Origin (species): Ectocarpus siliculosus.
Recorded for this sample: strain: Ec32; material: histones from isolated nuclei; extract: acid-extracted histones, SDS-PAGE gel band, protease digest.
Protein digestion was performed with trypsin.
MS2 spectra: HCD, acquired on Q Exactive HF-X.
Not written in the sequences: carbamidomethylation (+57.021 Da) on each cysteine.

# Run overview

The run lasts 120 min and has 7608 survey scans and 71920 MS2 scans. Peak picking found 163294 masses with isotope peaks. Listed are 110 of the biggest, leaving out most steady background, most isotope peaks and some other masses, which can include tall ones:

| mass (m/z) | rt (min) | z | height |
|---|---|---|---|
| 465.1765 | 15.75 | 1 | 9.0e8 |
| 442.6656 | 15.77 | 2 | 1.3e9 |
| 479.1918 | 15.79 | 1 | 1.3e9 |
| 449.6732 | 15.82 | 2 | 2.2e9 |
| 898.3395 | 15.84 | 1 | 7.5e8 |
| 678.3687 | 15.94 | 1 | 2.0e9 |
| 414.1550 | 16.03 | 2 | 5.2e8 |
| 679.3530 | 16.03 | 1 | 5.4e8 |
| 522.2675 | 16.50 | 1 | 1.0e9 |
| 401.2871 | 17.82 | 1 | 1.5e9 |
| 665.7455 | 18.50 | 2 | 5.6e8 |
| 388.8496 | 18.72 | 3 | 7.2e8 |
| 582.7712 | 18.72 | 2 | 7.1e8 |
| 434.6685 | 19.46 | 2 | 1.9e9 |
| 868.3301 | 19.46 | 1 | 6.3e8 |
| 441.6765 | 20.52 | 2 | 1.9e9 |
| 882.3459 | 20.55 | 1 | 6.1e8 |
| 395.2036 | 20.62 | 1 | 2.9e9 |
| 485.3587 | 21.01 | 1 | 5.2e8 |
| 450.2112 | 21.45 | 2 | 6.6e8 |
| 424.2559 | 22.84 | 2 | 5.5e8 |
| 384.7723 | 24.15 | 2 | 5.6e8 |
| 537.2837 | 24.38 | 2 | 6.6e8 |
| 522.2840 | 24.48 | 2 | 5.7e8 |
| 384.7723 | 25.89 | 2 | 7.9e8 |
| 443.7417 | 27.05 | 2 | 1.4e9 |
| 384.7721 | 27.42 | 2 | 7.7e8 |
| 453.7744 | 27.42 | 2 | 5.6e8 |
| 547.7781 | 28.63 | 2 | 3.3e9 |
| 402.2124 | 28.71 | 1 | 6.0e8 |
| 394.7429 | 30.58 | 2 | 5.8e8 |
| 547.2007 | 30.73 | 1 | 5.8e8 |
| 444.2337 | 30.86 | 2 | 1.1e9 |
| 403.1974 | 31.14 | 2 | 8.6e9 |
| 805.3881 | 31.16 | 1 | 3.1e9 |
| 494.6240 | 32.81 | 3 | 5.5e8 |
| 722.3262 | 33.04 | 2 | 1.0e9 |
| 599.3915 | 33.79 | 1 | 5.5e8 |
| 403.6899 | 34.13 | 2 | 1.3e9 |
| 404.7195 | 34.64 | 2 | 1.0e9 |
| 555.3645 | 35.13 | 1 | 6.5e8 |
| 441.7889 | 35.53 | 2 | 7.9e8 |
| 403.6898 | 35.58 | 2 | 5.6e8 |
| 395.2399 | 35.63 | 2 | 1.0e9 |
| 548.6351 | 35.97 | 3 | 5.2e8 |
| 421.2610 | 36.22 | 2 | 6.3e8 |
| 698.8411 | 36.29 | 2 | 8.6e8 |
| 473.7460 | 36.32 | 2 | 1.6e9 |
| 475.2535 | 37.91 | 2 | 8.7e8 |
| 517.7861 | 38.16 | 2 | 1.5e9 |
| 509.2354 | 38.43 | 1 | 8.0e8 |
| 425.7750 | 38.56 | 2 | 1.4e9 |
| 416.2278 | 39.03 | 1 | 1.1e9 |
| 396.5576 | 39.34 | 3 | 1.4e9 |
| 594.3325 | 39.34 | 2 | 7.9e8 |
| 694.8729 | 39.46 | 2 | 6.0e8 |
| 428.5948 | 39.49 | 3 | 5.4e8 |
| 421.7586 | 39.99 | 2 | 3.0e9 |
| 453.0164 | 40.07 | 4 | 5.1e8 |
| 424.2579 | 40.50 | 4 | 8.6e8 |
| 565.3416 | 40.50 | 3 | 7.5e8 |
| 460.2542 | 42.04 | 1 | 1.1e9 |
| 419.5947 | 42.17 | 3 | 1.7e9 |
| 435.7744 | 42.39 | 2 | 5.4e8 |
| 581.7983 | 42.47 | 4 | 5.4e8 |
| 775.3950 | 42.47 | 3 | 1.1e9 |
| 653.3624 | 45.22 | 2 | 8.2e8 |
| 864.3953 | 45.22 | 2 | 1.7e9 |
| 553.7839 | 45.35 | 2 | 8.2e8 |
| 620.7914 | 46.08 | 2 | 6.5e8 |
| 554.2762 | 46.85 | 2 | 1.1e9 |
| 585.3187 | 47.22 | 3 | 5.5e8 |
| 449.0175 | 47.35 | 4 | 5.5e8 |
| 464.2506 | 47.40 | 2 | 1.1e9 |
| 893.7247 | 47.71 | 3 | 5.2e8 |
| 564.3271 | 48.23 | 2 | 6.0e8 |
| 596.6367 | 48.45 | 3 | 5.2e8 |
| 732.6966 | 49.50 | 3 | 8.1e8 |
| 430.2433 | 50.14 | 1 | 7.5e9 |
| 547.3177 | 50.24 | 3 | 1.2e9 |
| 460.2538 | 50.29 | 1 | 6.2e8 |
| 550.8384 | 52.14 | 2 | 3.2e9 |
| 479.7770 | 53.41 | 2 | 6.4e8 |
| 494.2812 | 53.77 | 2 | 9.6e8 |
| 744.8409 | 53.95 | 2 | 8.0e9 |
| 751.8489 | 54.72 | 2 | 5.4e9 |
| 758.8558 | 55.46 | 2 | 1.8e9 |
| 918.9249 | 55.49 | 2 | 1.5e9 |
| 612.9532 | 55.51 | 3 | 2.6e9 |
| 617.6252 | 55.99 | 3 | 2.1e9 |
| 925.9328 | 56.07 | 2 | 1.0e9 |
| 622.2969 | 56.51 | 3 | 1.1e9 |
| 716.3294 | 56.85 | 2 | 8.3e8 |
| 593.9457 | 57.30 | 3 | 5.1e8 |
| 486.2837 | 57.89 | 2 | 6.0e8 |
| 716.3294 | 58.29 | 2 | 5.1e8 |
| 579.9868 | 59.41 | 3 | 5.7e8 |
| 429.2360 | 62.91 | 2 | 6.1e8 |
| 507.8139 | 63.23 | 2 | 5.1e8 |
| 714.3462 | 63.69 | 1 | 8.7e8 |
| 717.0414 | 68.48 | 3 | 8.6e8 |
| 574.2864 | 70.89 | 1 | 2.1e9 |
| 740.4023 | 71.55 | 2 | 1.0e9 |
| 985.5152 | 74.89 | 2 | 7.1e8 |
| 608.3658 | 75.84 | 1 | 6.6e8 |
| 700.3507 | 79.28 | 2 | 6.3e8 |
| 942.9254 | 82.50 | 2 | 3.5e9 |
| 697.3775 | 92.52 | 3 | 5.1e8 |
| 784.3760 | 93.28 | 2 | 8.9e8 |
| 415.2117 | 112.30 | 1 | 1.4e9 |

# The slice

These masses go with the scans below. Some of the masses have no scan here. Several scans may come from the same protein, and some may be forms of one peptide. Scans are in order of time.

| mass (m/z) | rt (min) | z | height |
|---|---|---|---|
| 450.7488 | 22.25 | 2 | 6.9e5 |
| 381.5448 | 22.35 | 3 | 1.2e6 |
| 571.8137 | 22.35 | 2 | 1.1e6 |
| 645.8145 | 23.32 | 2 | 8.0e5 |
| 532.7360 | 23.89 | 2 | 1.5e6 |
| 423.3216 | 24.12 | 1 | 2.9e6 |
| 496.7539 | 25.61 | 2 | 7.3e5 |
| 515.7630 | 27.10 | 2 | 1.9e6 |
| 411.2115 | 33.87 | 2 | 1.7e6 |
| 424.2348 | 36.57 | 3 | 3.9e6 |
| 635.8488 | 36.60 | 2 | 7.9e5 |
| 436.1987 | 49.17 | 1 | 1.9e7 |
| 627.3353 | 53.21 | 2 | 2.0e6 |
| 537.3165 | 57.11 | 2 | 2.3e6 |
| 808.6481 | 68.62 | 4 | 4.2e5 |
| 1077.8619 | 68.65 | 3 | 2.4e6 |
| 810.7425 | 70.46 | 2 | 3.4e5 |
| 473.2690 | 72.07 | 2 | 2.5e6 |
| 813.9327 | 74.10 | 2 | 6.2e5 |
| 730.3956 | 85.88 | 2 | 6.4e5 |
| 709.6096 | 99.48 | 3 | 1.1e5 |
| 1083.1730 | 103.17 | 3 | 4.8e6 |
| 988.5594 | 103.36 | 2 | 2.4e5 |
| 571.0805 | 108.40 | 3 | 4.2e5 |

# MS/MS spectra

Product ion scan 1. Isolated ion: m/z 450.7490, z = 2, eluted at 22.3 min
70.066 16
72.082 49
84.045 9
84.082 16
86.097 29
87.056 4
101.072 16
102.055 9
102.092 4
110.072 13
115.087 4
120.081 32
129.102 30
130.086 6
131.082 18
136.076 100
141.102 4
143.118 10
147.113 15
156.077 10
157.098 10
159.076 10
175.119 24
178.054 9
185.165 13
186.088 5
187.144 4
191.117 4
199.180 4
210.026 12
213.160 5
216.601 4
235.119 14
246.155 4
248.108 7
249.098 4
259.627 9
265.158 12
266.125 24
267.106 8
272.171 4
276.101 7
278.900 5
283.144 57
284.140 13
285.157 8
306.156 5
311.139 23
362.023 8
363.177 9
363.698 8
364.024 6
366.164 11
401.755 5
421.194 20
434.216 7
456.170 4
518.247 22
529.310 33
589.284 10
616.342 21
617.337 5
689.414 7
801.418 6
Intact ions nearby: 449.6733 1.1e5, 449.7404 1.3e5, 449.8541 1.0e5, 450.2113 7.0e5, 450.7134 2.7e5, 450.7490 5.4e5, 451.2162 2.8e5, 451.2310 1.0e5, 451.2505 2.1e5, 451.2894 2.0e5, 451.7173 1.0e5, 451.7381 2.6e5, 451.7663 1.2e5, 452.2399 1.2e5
Interpreted peaks:
- immonium V, 72.08
- y4, 529.31
- y1, 175.12
- y5, 616.34
- a1, 101.07
- immonium P, 70.07
- immonium K-NH3, 84.08
- y4 2+, 265.16
- immonium E-H2O, 84.05
- immonium E, 102.06
- b7 2+, 363.70
- b3, 285.16
- b2, 186.09
- y2, 272.17
Best hit: QGVSEKPR
Assignment confidence: about even
From: Guanylyl cyclase (Esi_0127_0023, D7FJ46), if the peptide is right

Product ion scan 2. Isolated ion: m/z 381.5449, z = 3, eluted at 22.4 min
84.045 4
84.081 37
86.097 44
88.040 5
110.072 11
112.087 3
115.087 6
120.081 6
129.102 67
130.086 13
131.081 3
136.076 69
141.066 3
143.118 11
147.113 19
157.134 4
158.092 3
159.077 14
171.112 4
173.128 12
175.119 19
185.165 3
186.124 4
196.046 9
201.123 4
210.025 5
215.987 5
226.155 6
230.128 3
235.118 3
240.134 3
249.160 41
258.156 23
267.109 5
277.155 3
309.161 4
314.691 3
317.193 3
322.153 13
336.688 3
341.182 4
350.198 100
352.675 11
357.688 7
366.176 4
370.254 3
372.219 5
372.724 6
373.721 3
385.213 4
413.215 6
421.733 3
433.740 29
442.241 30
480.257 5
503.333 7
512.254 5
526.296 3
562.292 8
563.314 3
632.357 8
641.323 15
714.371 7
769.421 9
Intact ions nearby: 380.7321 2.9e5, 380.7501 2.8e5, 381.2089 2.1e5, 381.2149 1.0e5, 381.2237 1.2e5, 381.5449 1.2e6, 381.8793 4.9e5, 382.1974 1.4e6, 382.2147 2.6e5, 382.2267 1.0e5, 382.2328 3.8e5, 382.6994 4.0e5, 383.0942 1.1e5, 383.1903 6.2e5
Interpreted peaks:
- immonium Y, 136.08
- y1-H2O, 129.10
- immonium L/I, 86.10
- a2, 249.16
- immonium K-NH3, 84.08
- y7 2+, 433.74
- y1, 147.11
- y5, 641.32
- y1-NH3, 130.09
- immonium H, 110.07
- y6, 769.42
- y3, 413.22
- immonium D, 88.04
- y6 2+, 385.21
- int PKD, 341.18
- immonium E-H2O, 84.05
- int DIH, 366.18
- b2, 277.16
- y4, 526.30
Best hit: YIPKDIHEK
Assignment confidence: almost certain
From: Uncharacterized protein (Esi_0008_0151, D7G718)

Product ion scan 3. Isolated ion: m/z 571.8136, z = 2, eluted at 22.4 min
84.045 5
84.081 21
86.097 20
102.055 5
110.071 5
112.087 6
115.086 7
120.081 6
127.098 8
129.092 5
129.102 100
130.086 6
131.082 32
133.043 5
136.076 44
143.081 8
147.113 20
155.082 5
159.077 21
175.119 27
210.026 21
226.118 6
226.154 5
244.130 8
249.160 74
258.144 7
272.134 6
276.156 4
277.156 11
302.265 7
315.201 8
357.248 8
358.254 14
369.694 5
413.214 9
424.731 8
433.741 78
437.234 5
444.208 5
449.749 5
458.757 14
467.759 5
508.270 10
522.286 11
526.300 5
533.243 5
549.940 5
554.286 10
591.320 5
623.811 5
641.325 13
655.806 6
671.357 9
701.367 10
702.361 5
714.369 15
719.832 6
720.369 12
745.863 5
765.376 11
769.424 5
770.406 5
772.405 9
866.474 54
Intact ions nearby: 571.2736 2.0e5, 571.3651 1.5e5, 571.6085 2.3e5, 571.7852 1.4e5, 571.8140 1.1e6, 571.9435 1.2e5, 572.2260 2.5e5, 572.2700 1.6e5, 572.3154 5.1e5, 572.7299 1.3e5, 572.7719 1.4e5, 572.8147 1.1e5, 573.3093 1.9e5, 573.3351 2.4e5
The same neutral mass as scan 2, at another charge and at about the same time. The peaks in common include scan 2's b2, y1, y3, y4, y5, y6 and y7 2+.
Interpreted peaks:
- y1-H2O, 129.10
- y7 2+, 433.74
- a2, 249.16
- y7, 866.47
- immonium Y, 136.08
- immonium K-NH3, 84.08
- immonium L/I, 86.10
- y1, 147.11
- y5, 641.33
- int PKDIHE, 720.37
- b2, 277.16
- y3, 413.21
- int KD, 244.13
- y7-H2O 2+, 424.73
- y2-H2O, 258.14
- y1-NH3, 130.09
- y6, 769.42
- immonium H, 110.07
- y4, 526.30
- int PK, 226.15
- immonium E, 102.06
- immonium E-H2O, 84.05
- y2, 276.16
Best hit: YIPKDIHEK
Assignment confidence: almost certain
From: Uncharacterized protein (Esi_0008_0151, D7G718)

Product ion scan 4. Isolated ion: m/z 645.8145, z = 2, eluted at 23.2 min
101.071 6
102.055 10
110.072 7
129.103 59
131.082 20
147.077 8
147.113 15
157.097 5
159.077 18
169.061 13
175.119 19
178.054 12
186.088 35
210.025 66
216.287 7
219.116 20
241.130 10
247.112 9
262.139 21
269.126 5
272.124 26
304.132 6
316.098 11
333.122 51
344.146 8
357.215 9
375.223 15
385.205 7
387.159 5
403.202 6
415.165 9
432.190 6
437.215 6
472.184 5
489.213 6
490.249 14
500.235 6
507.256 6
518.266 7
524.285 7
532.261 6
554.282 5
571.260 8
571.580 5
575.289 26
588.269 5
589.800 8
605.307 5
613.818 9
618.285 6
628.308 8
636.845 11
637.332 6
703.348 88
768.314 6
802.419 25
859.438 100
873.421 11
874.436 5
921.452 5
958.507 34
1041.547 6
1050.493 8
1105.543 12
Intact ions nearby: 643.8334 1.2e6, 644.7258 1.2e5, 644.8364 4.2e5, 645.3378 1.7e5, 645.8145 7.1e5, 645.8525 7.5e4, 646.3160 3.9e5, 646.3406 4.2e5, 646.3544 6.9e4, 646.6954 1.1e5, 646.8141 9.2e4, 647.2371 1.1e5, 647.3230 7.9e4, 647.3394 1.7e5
Interpreted peaks:
- y9, 859.44
- y7, 703.35
- int VG-CO, 129.10
- b3, 333.12
- b2, 186.09
- y10, 958.51
- y5, 575.29
- y8, 802.42
- int M[Oxidation]V-CO, 219.12
- y1, 175.12
- b2-NH3, 169.06
- y11, 1105.54
- b3-NH3, 316.10
- int M[Oxidation]V, 247.11
- b4-NH3, 415.17
- p-CH4SO 2+, 613.82
- b6-NH3, 571.26
- b6-CH4SO, 524.29
- y4, 518.27
- y11-CH4SO, 1041.55
- immonium Q, 101.07
- b5, 489.21
- int M[Oxidation]VG, 304.13
- int M[Oxidation]VGV, 403.20
- b4, 432.19
- b5-NH3, 472.18
- b3-CH4SO, 269.13
- int VG, 157.10
Best hit: GQM[Oxidation]VGVGAGQQSR
Assignment confidence: almost certain
From: Probable bifunctional purine synthesis protein (Esi_0031_0020, D8LKS8)

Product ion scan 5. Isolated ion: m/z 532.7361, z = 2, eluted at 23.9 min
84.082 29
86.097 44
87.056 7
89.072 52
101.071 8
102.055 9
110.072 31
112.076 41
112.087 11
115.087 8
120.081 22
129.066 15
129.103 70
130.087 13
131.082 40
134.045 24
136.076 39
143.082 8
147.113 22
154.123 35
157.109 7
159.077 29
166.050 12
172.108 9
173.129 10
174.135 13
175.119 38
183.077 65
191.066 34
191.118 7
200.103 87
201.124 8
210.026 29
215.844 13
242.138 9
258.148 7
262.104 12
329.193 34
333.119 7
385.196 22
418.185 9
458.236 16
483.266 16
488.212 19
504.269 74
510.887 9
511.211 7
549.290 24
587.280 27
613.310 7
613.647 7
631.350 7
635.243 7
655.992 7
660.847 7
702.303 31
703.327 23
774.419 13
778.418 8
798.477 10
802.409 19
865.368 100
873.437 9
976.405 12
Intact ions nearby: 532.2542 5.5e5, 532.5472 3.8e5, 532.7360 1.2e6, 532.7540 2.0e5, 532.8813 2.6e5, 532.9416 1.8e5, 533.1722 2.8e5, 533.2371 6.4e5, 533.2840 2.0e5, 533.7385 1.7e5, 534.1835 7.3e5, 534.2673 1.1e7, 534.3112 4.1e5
Interpreted peaks:
- y7, 865.37
- b2, 200.10
- b2-NH3, 183.08
- immonium Y, 136.08
- y1, 175.12
- y3, 329.19
- y6, 702.30
- y5, 587.28
- y8-H2O 2+, 488.21
- y4, 458.24
- y8-NH3, 976.41
- immonium R-NH3, 112.09
- immonium E, 102.06
- a2, 172.11
- immonium Q, 101.07
- y1-H2O, 157.11
Best hit: AQYDEEGPR
Assignment confidence: almost certain
From: Actin-related protein 2/3 complex subunit 3 (ARP3, D8LHZ3)

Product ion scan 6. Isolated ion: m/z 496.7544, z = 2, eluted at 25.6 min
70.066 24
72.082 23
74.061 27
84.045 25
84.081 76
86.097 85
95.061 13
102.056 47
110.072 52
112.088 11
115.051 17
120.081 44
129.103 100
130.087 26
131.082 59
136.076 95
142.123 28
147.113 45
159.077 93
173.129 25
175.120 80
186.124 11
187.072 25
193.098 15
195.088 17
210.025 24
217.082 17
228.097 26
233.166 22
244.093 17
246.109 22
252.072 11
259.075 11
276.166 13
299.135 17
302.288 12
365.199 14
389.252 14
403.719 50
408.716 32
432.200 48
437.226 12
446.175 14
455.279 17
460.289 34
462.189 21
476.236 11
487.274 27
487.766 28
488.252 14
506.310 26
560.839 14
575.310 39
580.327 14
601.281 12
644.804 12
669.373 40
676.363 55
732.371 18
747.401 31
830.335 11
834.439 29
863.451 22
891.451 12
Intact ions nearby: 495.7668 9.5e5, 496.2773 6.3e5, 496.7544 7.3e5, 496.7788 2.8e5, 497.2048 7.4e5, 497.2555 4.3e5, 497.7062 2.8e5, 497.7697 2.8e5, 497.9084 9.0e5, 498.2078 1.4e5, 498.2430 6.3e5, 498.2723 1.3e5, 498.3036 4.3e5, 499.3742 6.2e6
Interpreted peaks:
- b2, 159.08
- immonium L/I, 86.10
- y1, 175.12
- a2, 131.08
- y6, 676.36
- y5, 575.31
- y4, 460.29
- y8-H2O 2+, 408.72
- y7, 747.40
- y8, 834.44
- a1, 74.06
- b3-H2O, 228.10
- b3, 246.11
- b4-H2O, 299.14
- y7-H2O 2+, 365.20
- y3, 389.25
- y2, 276.17
- y9, 891.45
- y9-H2O 2+, 437.23
- immonium R-NH3, 112.09
Best hit: TGSATDAITR
Assignment confidence: almost certain
From: Pyruvate kinase (PYK, D8LP24)

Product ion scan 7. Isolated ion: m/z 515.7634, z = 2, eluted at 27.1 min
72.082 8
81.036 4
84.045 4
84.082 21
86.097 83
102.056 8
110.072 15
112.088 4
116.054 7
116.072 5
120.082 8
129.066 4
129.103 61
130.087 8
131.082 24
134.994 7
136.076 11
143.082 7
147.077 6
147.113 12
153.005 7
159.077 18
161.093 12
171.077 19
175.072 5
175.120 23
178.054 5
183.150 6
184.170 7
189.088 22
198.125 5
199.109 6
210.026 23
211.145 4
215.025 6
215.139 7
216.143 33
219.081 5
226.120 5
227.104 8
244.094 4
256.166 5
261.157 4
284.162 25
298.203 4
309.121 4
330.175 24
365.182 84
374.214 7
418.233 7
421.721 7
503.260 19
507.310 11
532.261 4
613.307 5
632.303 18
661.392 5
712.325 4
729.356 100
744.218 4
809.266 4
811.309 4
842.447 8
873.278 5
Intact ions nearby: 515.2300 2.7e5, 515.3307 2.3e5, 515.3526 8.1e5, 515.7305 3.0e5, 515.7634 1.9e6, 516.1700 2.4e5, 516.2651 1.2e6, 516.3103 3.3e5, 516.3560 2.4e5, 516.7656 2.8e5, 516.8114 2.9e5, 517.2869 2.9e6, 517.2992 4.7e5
Interpreted peaks:
- y6, 729.36
- y6 2+, 365.18
- immonium L/I, 86.10
- b3-H2O, 284.16
- y1, 175.12
- b2, 189.09
- b2-H2O, 171.08
- y4, 503.26
- y5, 632.30
- a2, 161.09
- immonium E, 102.06
- y7, 842.45
- int PE, 227.10
- y3, 374.21
- int TL, 215.14
- y7 2+, 421.72
- int PE-CO, 199.11
- int LP-CO, 183.15
- int LP, 211.15
- immonium E-H2O, 84.05
- immonium R-NH3, 112.09
- y6-NH3, 712.33
Best hit: STLPEEAQR
Assignment confidence: almost certain
From: Probable bifunctional purine synthesis protein (Esi_0031_0020, D8LKS8)

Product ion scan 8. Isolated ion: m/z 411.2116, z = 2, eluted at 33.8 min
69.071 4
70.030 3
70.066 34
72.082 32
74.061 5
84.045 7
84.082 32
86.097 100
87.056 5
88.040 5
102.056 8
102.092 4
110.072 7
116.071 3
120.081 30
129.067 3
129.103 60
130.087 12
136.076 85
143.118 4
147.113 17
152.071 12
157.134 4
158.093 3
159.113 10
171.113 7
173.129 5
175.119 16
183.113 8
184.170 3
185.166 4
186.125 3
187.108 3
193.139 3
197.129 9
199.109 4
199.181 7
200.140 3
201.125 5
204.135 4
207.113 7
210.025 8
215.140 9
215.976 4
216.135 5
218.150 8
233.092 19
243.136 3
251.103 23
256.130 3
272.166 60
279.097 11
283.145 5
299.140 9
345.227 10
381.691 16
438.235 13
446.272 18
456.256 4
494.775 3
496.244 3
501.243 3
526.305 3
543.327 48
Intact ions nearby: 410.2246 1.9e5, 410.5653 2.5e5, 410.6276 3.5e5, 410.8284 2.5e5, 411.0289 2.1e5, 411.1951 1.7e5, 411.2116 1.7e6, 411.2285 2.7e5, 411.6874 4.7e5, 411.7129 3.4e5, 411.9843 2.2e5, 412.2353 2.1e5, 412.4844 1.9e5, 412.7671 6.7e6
Interpreted peaks:
- immonium L/I, 86.10
- immonium Y, 136.08
- y5 2+, 272.17
- y5, 543.33
- immonium P, 70.07
- a2, 251.10
- y4, 446.27
- y1, 175.12
- b2, 279.10
- y3, 345.23
- int GL, 171.11
- immonium D, 88.04
- immonium T, 74.06
- int GL-CO, 143.12
- int PT, 199.11
- y1-NH3, 158.09
- y5-NH3, 526.31
- int PTG, 256.13
Best hit: YDPTGLR
Assignment confidence: highly likely
From: Uncharacterized protein (Esi_0008_0151, D7G718)

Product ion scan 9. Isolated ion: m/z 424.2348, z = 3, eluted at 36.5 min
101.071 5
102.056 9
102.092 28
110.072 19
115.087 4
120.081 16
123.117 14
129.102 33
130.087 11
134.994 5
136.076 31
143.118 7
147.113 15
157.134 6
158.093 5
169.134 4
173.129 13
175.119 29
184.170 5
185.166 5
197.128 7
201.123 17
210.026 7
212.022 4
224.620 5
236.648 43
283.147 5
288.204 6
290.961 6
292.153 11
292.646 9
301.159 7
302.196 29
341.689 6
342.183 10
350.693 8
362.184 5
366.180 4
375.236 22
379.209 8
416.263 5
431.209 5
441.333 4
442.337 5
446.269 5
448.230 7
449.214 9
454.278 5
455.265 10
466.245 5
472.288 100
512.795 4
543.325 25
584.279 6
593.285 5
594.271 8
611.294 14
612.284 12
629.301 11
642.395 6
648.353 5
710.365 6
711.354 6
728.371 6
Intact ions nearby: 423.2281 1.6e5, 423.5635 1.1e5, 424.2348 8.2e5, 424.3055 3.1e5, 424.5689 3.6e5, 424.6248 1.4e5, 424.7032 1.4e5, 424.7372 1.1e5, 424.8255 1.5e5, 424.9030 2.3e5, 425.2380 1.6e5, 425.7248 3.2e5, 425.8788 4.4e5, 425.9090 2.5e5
Interpreted peaks:
- y4, 472.29
- y4 2+, 236.65
- immonium Y, 136.08
- y1, 175.12
- y5, 543.33
- y3, 375.24
- immonium H, 110.07
- int SL, 201.12
- b5-H2O, 611.29
- int SL-CO, 173.13
- b5-NH3, 612.28
- b5, 629.30
- y4-NH3, 455.27
- b4-NH3, 449.21
- b3, 379.21
- b4-H2O, 448.23
- b6, 728.37
- y6, 642.40
- y2, 288.20
- b6-H2O, 710.37
- a1, 101.07
- b3-NH3, 362.18
- b4-H2O 2+, 224.62
- b4, 466.25
- y4-H2O, 454.28
- y1-NH3, 158.09
Best hit: QIHSYVAPSLR
Assignment confidence: almost certain
From: Uncharacterized protein (Esi_0008_0151, D7G718)

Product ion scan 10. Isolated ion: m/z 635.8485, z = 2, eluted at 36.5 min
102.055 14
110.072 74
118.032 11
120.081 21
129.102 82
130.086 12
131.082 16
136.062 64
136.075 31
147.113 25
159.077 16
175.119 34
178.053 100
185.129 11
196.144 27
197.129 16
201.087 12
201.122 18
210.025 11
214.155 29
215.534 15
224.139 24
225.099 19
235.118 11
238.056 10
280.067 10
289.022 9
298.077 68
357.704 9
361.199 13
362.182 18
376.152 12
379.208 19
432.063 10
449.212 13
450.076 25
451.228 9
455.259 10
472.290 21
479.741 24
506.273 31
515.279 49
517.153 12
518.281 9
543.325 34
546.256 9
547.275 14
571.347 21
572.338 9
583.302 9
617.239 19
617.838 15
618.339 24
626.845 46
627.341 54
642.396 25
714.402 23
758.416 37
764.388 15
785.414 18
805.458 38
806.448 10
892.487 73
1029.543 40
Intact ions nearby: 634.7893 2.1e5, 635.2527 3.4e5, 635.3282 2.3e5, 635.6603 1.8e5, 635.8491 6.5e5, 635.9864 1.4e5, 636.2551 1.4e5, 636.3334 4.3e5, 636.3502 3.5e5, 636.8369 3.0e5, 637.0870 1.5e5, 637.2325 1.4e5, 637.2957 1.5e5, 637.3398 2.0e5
Same neutral mass as scan 9, at another charge and at about the same time. Recurring here: that scan's b3, y1, y4, y5 and y6.
Interpreted peaks:
- immonium H, 110.07
- y8, 892.49
- p-NH3 2+, 627.34
- y9 2+, 515.28
- p-H2O 2+, 626.85
- y9, 1029.54
- y7, 805.46
- y1, 175.12
- y5, 543.33
- y9-H2O 2+, 506.27
- immonium Y, 136.08
- a2, 214.16
- y6, 642.40
- b2-H2O, 224.14
- y4, 472.29
- int HS, 225.10
- b3, 379.21
- b3-NH3, 362.18
- int SL, 201.12
- b4-NH3, 449.21
- b3-H2O, 361.20
- y4-NH3, 455.26
Best hit: QIHSYVAPSLR
Assignment confidence: almost certain
From: Uncharacterized protein (Esi_0008_0151, D7G718)

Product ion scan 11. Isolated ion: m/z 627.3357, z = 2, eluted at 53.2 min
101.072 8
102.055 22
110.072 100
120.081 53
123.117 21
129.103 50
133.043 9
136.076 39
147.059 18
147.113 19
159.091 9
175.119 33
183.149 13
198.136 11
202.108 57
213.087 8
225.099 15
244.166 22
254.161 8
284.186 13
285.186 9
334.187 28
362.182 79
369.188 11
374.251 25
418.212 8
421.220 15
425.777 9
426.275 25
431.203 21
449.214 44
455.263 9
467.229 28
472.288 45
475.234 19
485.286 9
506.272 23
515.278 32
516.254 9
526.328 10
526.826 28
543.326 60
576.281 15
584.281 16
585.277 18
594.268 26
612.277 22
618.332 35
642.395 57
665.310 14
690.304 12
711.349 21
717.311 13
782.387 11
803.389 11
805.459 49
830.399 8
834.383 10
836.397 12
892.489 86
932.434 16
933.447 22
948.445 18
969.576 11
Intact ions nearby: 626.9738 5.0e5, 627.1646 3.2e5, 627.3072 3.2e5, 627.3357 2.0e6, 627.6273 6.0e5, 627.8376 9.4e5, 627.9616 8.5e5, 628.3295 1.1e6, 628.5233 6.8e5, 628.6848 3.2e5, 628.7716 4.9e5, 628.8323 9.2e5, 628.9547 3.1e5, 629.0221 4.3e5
Compared with scan 10, this peptide measures about 17.03 Da lighter. The peaks in common include scan 10's y1, y4, y5, y6, y7, y8 and y9 2+. Moved by the same mass: that scan's b3 to 362.18.
Interpreted peaks:
- immonium H, 110.07
- y8, 892.49
- b3, 362.18
- y5, 543.33
- y6, 642.40
- y7, 805.46
- y4, 472.29
- b4, 449.21
- immonium Y, 136.08
- p-H2O 2+, 618.33
- y1, 175.12
- y9 2+, 515.28
- a3, 334.19
- b5-H2O, 594.27
- y9-H2O 2+, 506.27
- b5, 612.28
- b4-H2O, 431.20
- b6, 711.35
- a5, 584.28
- a4, 421.22
- int HS, 225.10
- b7, 782.39
- y4-NH3, 455.26
- immonium Q, 101.07
Best hit: [Gln->pyro-Glu]-QIHSYVAPSLR
Assignment confidence: almost certain
From: Uncharacterized protein (Esi_0008_0151, D7G718)

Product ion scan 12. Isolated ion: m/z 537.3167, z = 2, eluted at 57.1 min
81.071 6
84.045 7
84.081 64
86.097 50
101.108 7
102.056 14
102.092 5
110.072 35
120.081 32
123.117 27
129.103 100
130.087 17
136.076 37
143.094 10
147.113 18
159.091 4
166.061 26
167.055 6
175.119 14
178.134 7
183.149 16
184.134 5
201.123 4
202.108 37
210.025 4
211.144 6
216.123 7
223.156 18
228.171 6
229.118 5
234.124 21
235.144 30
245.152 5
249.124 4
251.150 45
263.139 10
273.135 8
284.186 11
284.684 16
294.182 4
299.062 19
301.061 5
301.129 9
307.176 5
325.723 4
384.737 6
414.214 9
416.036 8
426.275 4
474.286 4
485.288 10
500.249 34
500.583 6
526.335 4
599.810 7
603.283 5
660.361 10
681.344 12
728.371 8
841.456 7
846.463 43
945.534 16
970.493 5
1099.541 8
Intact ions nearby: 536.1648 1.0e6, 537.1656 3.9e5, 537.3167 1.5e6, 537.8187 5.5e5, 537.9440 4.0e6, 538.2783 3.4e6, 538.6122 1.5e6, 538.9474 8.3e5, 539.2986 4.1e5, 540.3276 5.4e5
Interpreted peaks:
- immonium K-NH3, 84.08
- immonium L/I, 86.10
- y6, 846.46
- y7, 945.53
- y1, 175.12
- y4, 660.36
- a1, 101.11
- b2, 228.17
- b2-NH3, 211.14
- y3, 474.29
- immonium W, 159.09
Best hit: KVSVWWLR
Assignment confidence: almost certain
From: Probable bifunctional purine synthesis protein (Esi_0031_0020, D8LKS8)

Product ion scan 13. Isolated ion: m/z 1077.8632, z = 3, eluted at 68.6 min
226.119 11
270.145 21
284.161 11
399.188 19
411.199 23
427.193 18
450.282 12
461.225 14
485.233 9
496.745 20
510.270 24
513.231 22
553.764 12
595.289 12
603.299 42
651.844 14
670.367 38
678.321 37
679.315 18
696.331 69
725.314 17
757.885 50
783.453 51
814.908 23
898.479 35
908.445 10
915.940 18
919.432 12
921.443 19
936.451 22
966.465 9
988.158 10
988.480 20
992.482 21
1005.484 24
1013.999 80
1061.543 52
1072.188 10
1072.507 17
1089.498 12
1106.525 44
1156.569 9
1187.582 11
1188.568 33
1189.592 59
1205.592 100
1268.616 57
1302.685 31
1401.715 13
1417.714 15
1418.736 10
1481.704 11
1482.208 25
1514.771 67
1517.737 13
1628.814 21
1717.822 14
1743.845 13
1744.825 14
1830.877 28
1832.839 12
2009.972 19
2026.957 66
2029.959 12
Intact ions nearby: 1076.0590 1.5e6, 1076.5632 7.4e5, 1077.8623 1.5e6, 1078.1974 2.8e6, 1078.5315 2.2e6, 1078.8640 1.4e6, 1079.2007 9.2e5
Interpreted peaks:
- b12, 1205.59
- y17 2+, 1014.00
- b7, 696.33
- y12, 1514.77
- y9, 1189.59
- y22 2+, 1268.62
- y8, 1061.54
- y6, 783.45
- y12 2+, 757.89
- b11, 1106.53
- y5, 670.37
- b7-H2O, 678.32
- y7, 898.48
- b12-NH3, 1188.57
- y10, 1302.69
- y15, 1830.88
- y17-NH3 2+, 1005.48
- int PQANV, 510.27
- int PQAN, 411.20
- y13 2+, 814.91
- int PVSDN, 513.23
- b3, 270.15
- y13, 1628.81
- b10, 992.48
- b9, 921.44
- int PVSD, 399.19
- y17-NH3, 2009.97
- y15 2+, 915.94
- int PNSQ, 427.19
- y11, 1417.71
- y10 2+, 651.84
- b17, 1717.82
- y14, 1743.85
- b14, 1401.72
- y3, 450.28
- b11-NH3, 1089.50
- int QP, 226.12
- b12-H2O, 1187.58
- int PVS, 284.16
- p-NH3 3+, 1072.19
Best hit: PTAPNSQPQANVPVSDNPDLQYDIGYFKR
Assignment confidence: about even
Other contenders: TPAPNSQPQANVPVSDNPDLQYDIGYFKR [less likely]

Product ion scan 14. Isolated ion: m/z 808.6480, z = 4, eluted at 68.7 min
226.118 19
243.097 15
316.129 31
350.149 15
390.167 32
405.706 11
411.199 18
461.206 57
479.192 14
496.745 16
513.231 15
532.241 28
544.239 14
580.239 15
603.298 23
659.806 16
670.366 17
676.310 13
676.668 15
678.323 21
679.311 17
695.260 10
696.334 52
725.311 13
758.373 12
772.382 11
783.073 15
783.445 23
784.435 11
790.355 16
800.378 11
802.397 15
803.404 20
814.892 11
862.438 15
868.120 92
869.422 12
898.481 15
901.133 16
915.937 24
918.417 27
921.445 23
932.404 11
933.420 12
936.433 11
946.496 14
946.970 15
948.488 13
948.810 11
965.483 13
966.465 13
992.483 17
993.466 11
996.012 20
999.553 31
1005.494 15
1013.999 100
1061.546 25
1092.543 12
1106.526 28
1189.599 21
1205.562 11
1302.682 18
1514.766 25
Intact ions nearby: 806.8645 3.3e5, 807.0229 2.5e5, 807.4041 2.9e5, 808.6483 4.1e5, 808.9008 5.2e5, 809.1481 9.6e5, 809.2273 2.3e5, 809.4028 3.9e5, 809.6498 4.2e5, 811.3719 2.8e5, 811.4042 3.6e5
Interpreted peaks:
- y17 2+, 1014.00
- b7, 696.33
- b11, 1106.53
- y8, 1061.55
- y12, 1514.77
- y15 2+, 915.94
- b9, 921.45
- y6, 783.45
- y9, 1189.60
- b7-H2O, 678.32
- y10, 1302.68
- int PQAN, 411.20
- b10, 992.48
- y5, 670.37
- b7-NH3, 679.31
- int PVSDN, 513.23
- y17-NH3 2+, 1005.49
- y7, 898.48
- y16 2+, 965.48
Best hit: TPAPNSQPQANVPVSDNPDLQYDIGYFKR
Assignment confidence: almost certain
From: Uncharacterized protein (Esi_0008_0151, D7G718)

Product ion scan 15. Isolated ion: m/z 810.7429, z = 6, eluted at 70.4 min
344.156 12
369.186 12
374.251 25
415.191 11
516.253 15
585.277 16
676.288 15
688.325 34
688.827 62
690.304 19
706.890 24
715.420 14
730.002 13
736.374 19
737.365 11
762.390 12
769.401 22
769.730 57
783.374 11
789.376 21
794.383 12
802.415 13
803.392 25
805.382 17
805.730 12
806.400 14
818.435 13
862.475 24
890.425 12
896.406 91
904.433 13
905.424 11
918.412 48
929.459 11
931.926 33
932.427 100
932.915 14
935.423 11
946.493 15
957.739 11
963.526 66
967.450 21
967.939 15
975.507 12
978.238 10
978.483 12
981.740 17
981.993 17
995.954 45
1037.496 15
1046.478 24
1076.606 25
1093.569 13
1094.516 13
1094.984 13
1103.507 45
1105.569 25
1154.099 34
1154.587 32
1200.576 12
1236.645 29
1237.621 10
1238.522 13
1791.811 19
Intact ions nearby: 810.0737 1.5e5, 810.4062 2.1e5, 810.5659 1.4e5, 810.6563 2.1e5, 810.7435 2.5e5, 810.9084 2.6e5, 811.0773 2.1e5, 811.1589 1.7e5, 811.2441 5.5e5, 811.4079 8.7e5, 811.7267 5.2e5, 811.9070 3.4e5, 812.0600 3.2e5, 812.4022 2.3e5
Interpreted peaks: nothing assigned
Best hit: unassigned

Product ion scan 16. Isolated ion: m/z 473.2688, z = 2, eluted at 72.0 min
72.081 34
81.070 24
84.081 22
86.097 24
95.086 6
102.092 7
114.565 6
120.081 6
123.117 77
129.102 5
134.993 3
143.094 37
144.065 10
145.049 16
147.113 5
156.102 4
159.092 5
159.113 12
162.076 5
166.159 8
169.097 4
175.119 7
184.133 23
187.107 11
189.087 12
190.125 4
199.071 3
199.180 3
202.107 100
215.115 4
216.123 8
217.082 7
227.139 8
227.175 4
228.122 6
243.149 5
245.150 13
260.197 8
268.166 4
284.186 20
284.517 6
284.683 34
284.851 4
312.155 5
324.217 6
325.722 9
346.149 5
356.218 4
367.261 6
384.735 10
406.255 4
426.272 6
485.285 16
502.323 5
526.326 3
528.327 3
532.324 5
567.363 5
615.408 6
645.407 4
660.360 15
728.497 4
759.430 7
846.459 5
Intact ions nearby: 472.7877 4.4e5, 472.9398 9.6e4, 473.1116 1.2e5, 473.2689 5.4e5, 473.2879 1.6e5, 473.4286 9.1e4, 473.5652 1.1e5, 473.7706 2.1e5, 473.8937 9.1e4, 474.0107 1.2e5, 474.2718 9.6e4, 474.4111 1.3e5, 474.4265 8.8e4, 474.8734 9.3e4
Compared with scan 12, the neutral mass is about 128.10 Da lighter. The peaks in common include that scan's y1, y4 and y6.
Interpreted peaks:
- immonium V, 72.08
- immonium L/I, 86.10
- y4, 660.36
- a2, 159.11
- b2, 187.11
- y1, 175.12
- y5, 759.43
- y6, 846.46
- immonium W, 159.09
- b2-H2O, 169.10
- b3-H2O, 268.17
Best hit: VSVWWLR
Assignment confidence: highly likely
From: Probable bifunctional purine synthesis protein (Esi_0031_0020, D8LKS8)

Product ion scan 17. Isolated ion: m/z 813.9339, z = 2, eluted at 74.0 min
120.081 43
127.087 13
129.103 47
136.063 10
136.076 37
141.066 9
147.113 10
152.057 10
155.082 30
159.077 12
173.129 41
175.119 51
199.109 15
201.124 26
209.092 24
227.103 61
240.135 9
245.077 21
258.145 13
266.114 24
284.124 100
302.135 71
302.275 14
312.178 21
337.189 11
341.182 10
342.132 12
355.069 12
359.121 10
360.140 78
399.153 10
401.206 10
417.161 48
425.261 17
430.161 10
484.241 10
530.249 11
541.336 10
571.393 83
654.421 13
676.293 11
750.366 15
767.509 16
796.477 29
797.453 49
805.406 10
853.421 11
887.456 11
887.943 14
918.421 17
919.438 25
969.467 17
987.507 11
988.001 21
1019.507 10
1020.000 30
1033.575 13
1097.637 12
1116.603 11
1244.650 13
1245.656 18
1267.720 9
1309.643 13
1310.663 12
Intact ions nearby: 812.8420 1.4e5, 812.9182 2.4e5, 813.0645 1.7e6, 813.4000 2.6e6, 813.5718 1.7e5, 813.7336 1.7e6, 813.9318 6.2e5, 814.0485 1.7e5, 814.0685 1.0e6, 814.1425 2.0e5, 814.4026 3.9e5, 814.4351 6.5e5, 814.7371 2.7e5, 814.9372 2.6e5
Interpreted peaks:
- y3, 360.14
- y4, 417.16
- y2-H2O, 245.08
- b7, 767.51
- b6, 654.42
- b10, 1097.64
- y12-H2O, 1310.66
- y3-H2O, 342.13
- y5, 530.25
- p-NH3 2+, 805.41
- y4-H2O, 399.15
- b5, 541.34
- b12, 1267.72
Best hit: VKALELISNELGPED
Assignment confidence: highly likely
From: Uncharacterized protein (Esi_0008_0151, D7G718)

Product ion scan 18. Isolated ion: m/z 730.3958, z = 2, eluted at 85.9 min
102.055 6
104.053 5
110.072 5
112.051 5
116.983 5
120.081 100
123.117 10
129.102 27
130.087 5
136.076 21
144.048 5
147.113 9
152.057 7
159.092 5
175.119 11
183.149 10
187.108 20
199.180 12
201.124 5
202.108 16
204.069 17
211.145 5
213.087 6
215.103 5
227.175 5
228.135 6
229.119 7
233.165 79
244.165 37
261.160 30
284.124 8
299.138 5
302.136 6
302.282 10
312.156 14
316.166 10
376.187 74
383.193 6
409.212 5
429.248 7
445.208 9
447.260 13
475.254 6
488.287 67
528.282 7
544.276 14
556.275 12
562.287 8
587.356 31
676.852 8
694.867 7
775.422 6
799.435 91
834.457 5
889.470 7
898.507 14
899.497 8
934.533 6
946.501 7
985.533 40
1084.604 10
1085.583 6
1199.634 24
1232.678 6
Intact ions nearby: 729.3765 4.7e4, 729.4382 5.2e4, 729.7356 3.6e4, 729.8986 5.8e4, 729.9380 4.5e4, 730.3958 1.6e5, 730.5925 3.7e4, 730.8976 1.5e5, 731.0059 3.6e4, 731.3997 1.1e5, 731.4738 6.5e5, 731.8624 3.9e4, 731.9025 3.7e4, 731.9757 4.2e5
Interpreted peaks:
- immonium F, 120.08
- y7, 799.44
- a2, 233.17
- b3, 376.19
- y4, 488.29
- y9, 985.53
- y2, 244.17
- y5, 587.36
- b2, 261.16
- y1-H2O, 129.10
- y11, 1199.63
- int VS, 187.11
- b5-H2O, 544.28
- y8, 898.51
- int VPD, 312.16
- a4, 447.26
- int PDVPF, 556.28
- y10, 1084.60
- y1, 147.11
- b5, 562.29
- int DVS-H2O, 284.12
- int LD, 229.12
- int PD, 213.09
- int DVS, 302.14
- b4, 475.25
- y1-NH3, 130.09
- int LD-CO, 201.12
- int DV, 215.10
Best hit: FLDVSVPDVPFPK
Assignment confidence: almost certain
From: UEV domain-containing protein (Esi_0095_0051, D8LU57)

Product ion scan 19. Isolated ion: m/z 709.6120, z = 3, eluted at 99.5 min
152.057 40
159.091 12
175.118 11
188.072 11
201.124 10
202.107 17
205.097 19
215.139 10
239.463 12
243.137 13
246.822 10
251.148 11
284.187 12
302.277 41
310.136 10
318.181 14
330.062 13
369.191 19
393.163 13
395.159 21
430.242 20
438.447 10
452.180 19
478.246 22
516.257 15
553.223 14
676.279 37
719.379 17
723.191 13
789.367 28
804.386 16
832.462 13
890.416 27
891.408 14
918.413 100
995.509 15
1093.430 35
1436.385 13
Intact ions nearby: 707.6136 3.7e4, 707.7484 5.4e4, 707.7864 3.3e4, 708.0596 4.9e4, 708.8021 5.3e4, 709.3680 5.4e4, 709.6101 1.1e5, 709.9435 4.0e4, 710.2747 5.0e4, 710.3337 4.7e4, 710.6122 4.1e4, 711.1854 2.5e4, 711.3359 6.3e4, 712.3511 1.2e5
Interpreted peaks: nothing assigned
Best hit: none found

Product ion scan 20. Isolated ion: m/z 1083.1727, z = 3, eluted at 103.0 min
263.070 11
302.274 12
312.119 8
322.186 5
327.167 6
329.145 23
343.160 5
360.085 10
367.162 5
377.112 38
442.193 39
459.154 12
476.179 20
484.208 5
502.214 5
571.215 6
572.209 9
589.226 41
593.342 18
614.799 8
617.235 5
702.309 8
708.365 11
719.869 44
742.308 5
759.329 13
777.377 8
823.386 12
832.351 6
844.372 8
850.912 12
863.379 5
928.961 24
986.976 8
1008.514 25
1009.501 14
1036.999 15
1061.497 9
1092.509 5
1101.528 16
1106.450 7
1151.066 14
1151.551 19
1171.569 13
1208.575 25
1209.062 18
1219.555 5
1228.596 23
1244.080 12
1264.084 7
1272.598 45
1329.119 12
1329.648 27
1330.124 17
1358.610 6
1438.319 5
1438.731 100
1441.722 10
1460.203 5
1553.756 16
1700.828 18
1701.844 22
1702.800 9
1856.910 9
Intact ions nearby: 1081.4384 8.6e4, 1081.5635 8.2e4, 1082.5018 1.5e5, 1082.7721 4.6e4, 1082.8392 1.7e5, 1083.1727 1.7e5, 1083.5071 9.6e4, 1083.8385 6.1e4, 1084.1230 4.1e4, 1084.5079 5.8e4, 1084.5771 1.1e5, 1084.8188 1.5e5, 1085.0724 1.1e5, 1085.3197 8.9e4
Interpreted peaks: nothing assigned
Best hit: unassigned

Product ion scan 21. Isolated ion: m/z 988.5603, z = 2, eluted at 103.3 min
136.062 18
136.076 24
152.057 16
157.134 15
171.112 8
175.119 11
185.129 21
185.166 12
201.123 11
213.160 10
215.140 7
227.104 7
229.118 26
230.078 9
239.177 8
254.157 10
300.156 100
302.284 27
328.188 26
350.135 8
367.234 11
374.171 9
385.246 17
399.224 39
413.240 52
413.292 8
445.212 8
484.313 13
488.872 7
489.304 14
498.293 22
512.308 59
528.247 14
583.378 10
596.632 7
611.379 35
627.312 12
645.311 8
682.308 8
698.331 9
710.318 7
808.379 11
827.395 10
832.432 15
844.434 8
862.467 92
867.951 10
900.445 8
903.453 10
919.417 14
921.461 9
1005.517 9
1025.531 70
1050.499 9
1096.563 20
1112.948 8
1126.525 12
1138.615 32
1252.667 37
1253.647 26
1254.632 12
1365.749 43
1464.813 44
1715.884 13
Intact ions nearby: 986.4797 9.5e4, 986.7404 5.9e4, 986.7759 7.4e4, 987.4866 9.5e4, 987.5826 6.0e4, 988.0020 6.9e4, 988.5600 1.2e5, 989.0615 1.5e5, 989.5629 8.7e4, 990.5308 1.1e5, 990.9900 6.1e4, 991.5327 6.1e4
Interpreted peaks:
- b3, 300.16
- y8, 862.47
- y9, 1025.53
- b5, 512.31
- b4, 413.24
- y13, 1464.81
- y12, 1365.75
- y11, 1252.67
- b6, 611.38
- y10, 1138.62
- int ID, 229.12
- int DLV, 328.19
- immonium Y, 136.08
- b2, 185.13
- a4, 385.25
- a2, 157.13
- y5, 489.30
- a5, 484.31
- int LV-CO, 185.17
- y2-NH3, 201.12
- int LV, 213.16
- int PFE, 374.17
- int PFEA, 445.21
- int VA, 171.11
Best hit: AIDLVVLNLYPFEATVAK
Assignment confidence: almost certain
From: Probable bifunctional purine synthesis protein (Esi_0031_0020, D8LKS8)

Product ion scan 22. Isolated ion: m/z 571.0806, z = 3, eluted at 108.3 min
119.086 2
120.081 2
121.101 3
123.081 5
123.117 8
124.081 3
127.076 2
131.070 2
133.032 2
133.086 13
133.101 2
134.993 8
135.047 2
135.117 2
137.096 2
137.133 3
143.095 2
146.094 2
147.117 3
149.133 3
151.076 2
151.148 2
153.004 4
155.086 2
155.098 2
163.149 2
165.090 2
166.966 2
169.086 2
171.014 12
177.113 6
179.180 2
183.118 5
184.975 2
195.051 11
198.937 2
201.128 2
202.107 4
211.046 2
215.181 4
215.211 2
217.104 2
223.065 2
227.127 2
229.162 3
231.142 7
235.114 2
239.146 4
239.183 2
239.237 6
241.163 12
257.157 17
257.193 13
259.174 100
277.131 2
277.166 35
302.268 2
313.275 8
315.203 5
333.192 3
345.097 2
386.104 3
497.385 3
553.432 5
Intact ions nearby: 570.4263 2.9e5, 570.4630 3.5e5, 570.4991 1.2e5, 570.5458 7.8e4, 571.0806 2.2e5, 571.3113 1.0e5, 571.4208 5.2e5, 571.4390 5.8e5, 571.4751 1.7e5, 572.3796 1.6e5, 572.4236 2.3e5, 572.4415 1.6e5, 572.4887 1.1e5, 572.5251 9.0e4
Interpreted peaks: nothing assigned
Best hit: none found

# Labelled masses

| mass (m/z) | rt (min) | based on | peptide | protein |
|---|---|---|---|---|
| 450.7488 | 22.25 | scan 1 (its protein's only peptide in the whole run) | QGVSEKPR (only a guess) | Guanylyl cyclase (D7FJ46), if the peptide is right (rests on one peptide) |
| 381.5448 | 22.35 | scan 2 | YIPKDIHEK | Uncharacterized protein (D7G718) |
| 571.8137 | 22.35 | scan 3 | YIPKDIHEK | Uncharacterized protein (D7G718) |
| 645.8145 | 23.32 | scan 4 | GQM[Oxidation]VGVGAGQQSR | Probable bifunctional purine synthesis protein (D8LKS8) |
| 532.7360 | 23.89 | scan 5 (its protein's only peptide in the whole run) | AQYDEEGPR | ARP3 (rests on one peptide) |
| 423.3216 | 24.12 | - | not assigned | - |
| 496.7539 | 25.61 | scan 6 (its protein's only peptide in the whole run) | TGSATDAITR | PYK (rests on one peptide) |
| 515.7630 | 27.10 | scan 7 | STLPEEAQR | Probable bifunctional purine synthesis protein (D8LKS8) |
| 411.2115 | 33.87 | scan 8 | YDPTGLR | Uncharacterized protein (D7G718) |
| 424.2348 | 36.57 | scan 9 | QIHSYVAPSLR | Uncharacterized protein (D7G718) |
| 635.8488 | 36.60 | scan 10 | QIHSYVAPSLR | Uncharacterized protein (D7G718) |
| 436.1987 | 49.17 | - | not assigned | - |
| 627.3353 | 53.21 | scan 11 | [Gln->pyro-Glu]-QIHSYVAPSLR | Uncharacterized protein (D7G718) |
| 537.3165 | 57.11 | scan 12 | KVSVWWLR | Probable bifunctional purine synthesis protein (D8LKS8) |
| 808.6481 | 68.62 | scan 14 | TPAPNSQPQANVPVSDNPDLQYDIGYFKR | Uncharacterized protein (D7G718) |
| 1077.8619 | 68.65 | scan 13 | PTAPNSQPQANVPVSDNPDLQYDIGYFKR (only a guess) | - |
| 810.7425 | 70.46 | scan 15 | not assigned | - |
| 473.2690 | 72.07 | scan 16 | VSVWWLR | Probable bifunctional purine synthesis protein (D8LKS8) |
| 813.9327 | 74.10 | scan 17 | VKALELISNELGPED | Uncharacterized protein (D7G718) |
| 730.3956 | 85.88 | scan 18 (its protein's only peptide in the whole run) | FLDVSVPDVPFPK | UEV domain-containing protein (D8LU57) (rests on one peptide) |
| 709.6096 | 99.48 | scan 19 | not assigned | - |
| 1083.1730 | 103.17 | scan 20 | not assigned | - |
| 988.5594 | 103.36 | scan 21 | AIDLVVLNLYPFEATVAK | Probable bifunctional purine synthesis protein (D8LKS8) |
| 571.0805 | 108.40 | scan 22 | not assigned | - |

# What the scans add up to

- Scans 2, 3, 8, 9, 10, 11, 14 and 17: 5 peptides of Uncharacterized protein (Esi_0008_0151, D7G718). These scans cover residues 12-20, 56-84, 92-102, 109-123 and 138-144 of its 208 residues.
- Scans 4, 7, 12, 16 and 21: 5 peptides of Probable bifunctional purine synthesis protein (Esi_0031_0020, D8LKS8). These scans cover residues 110-127, 427-435, 458-470 and 480-487 of its 610 residues.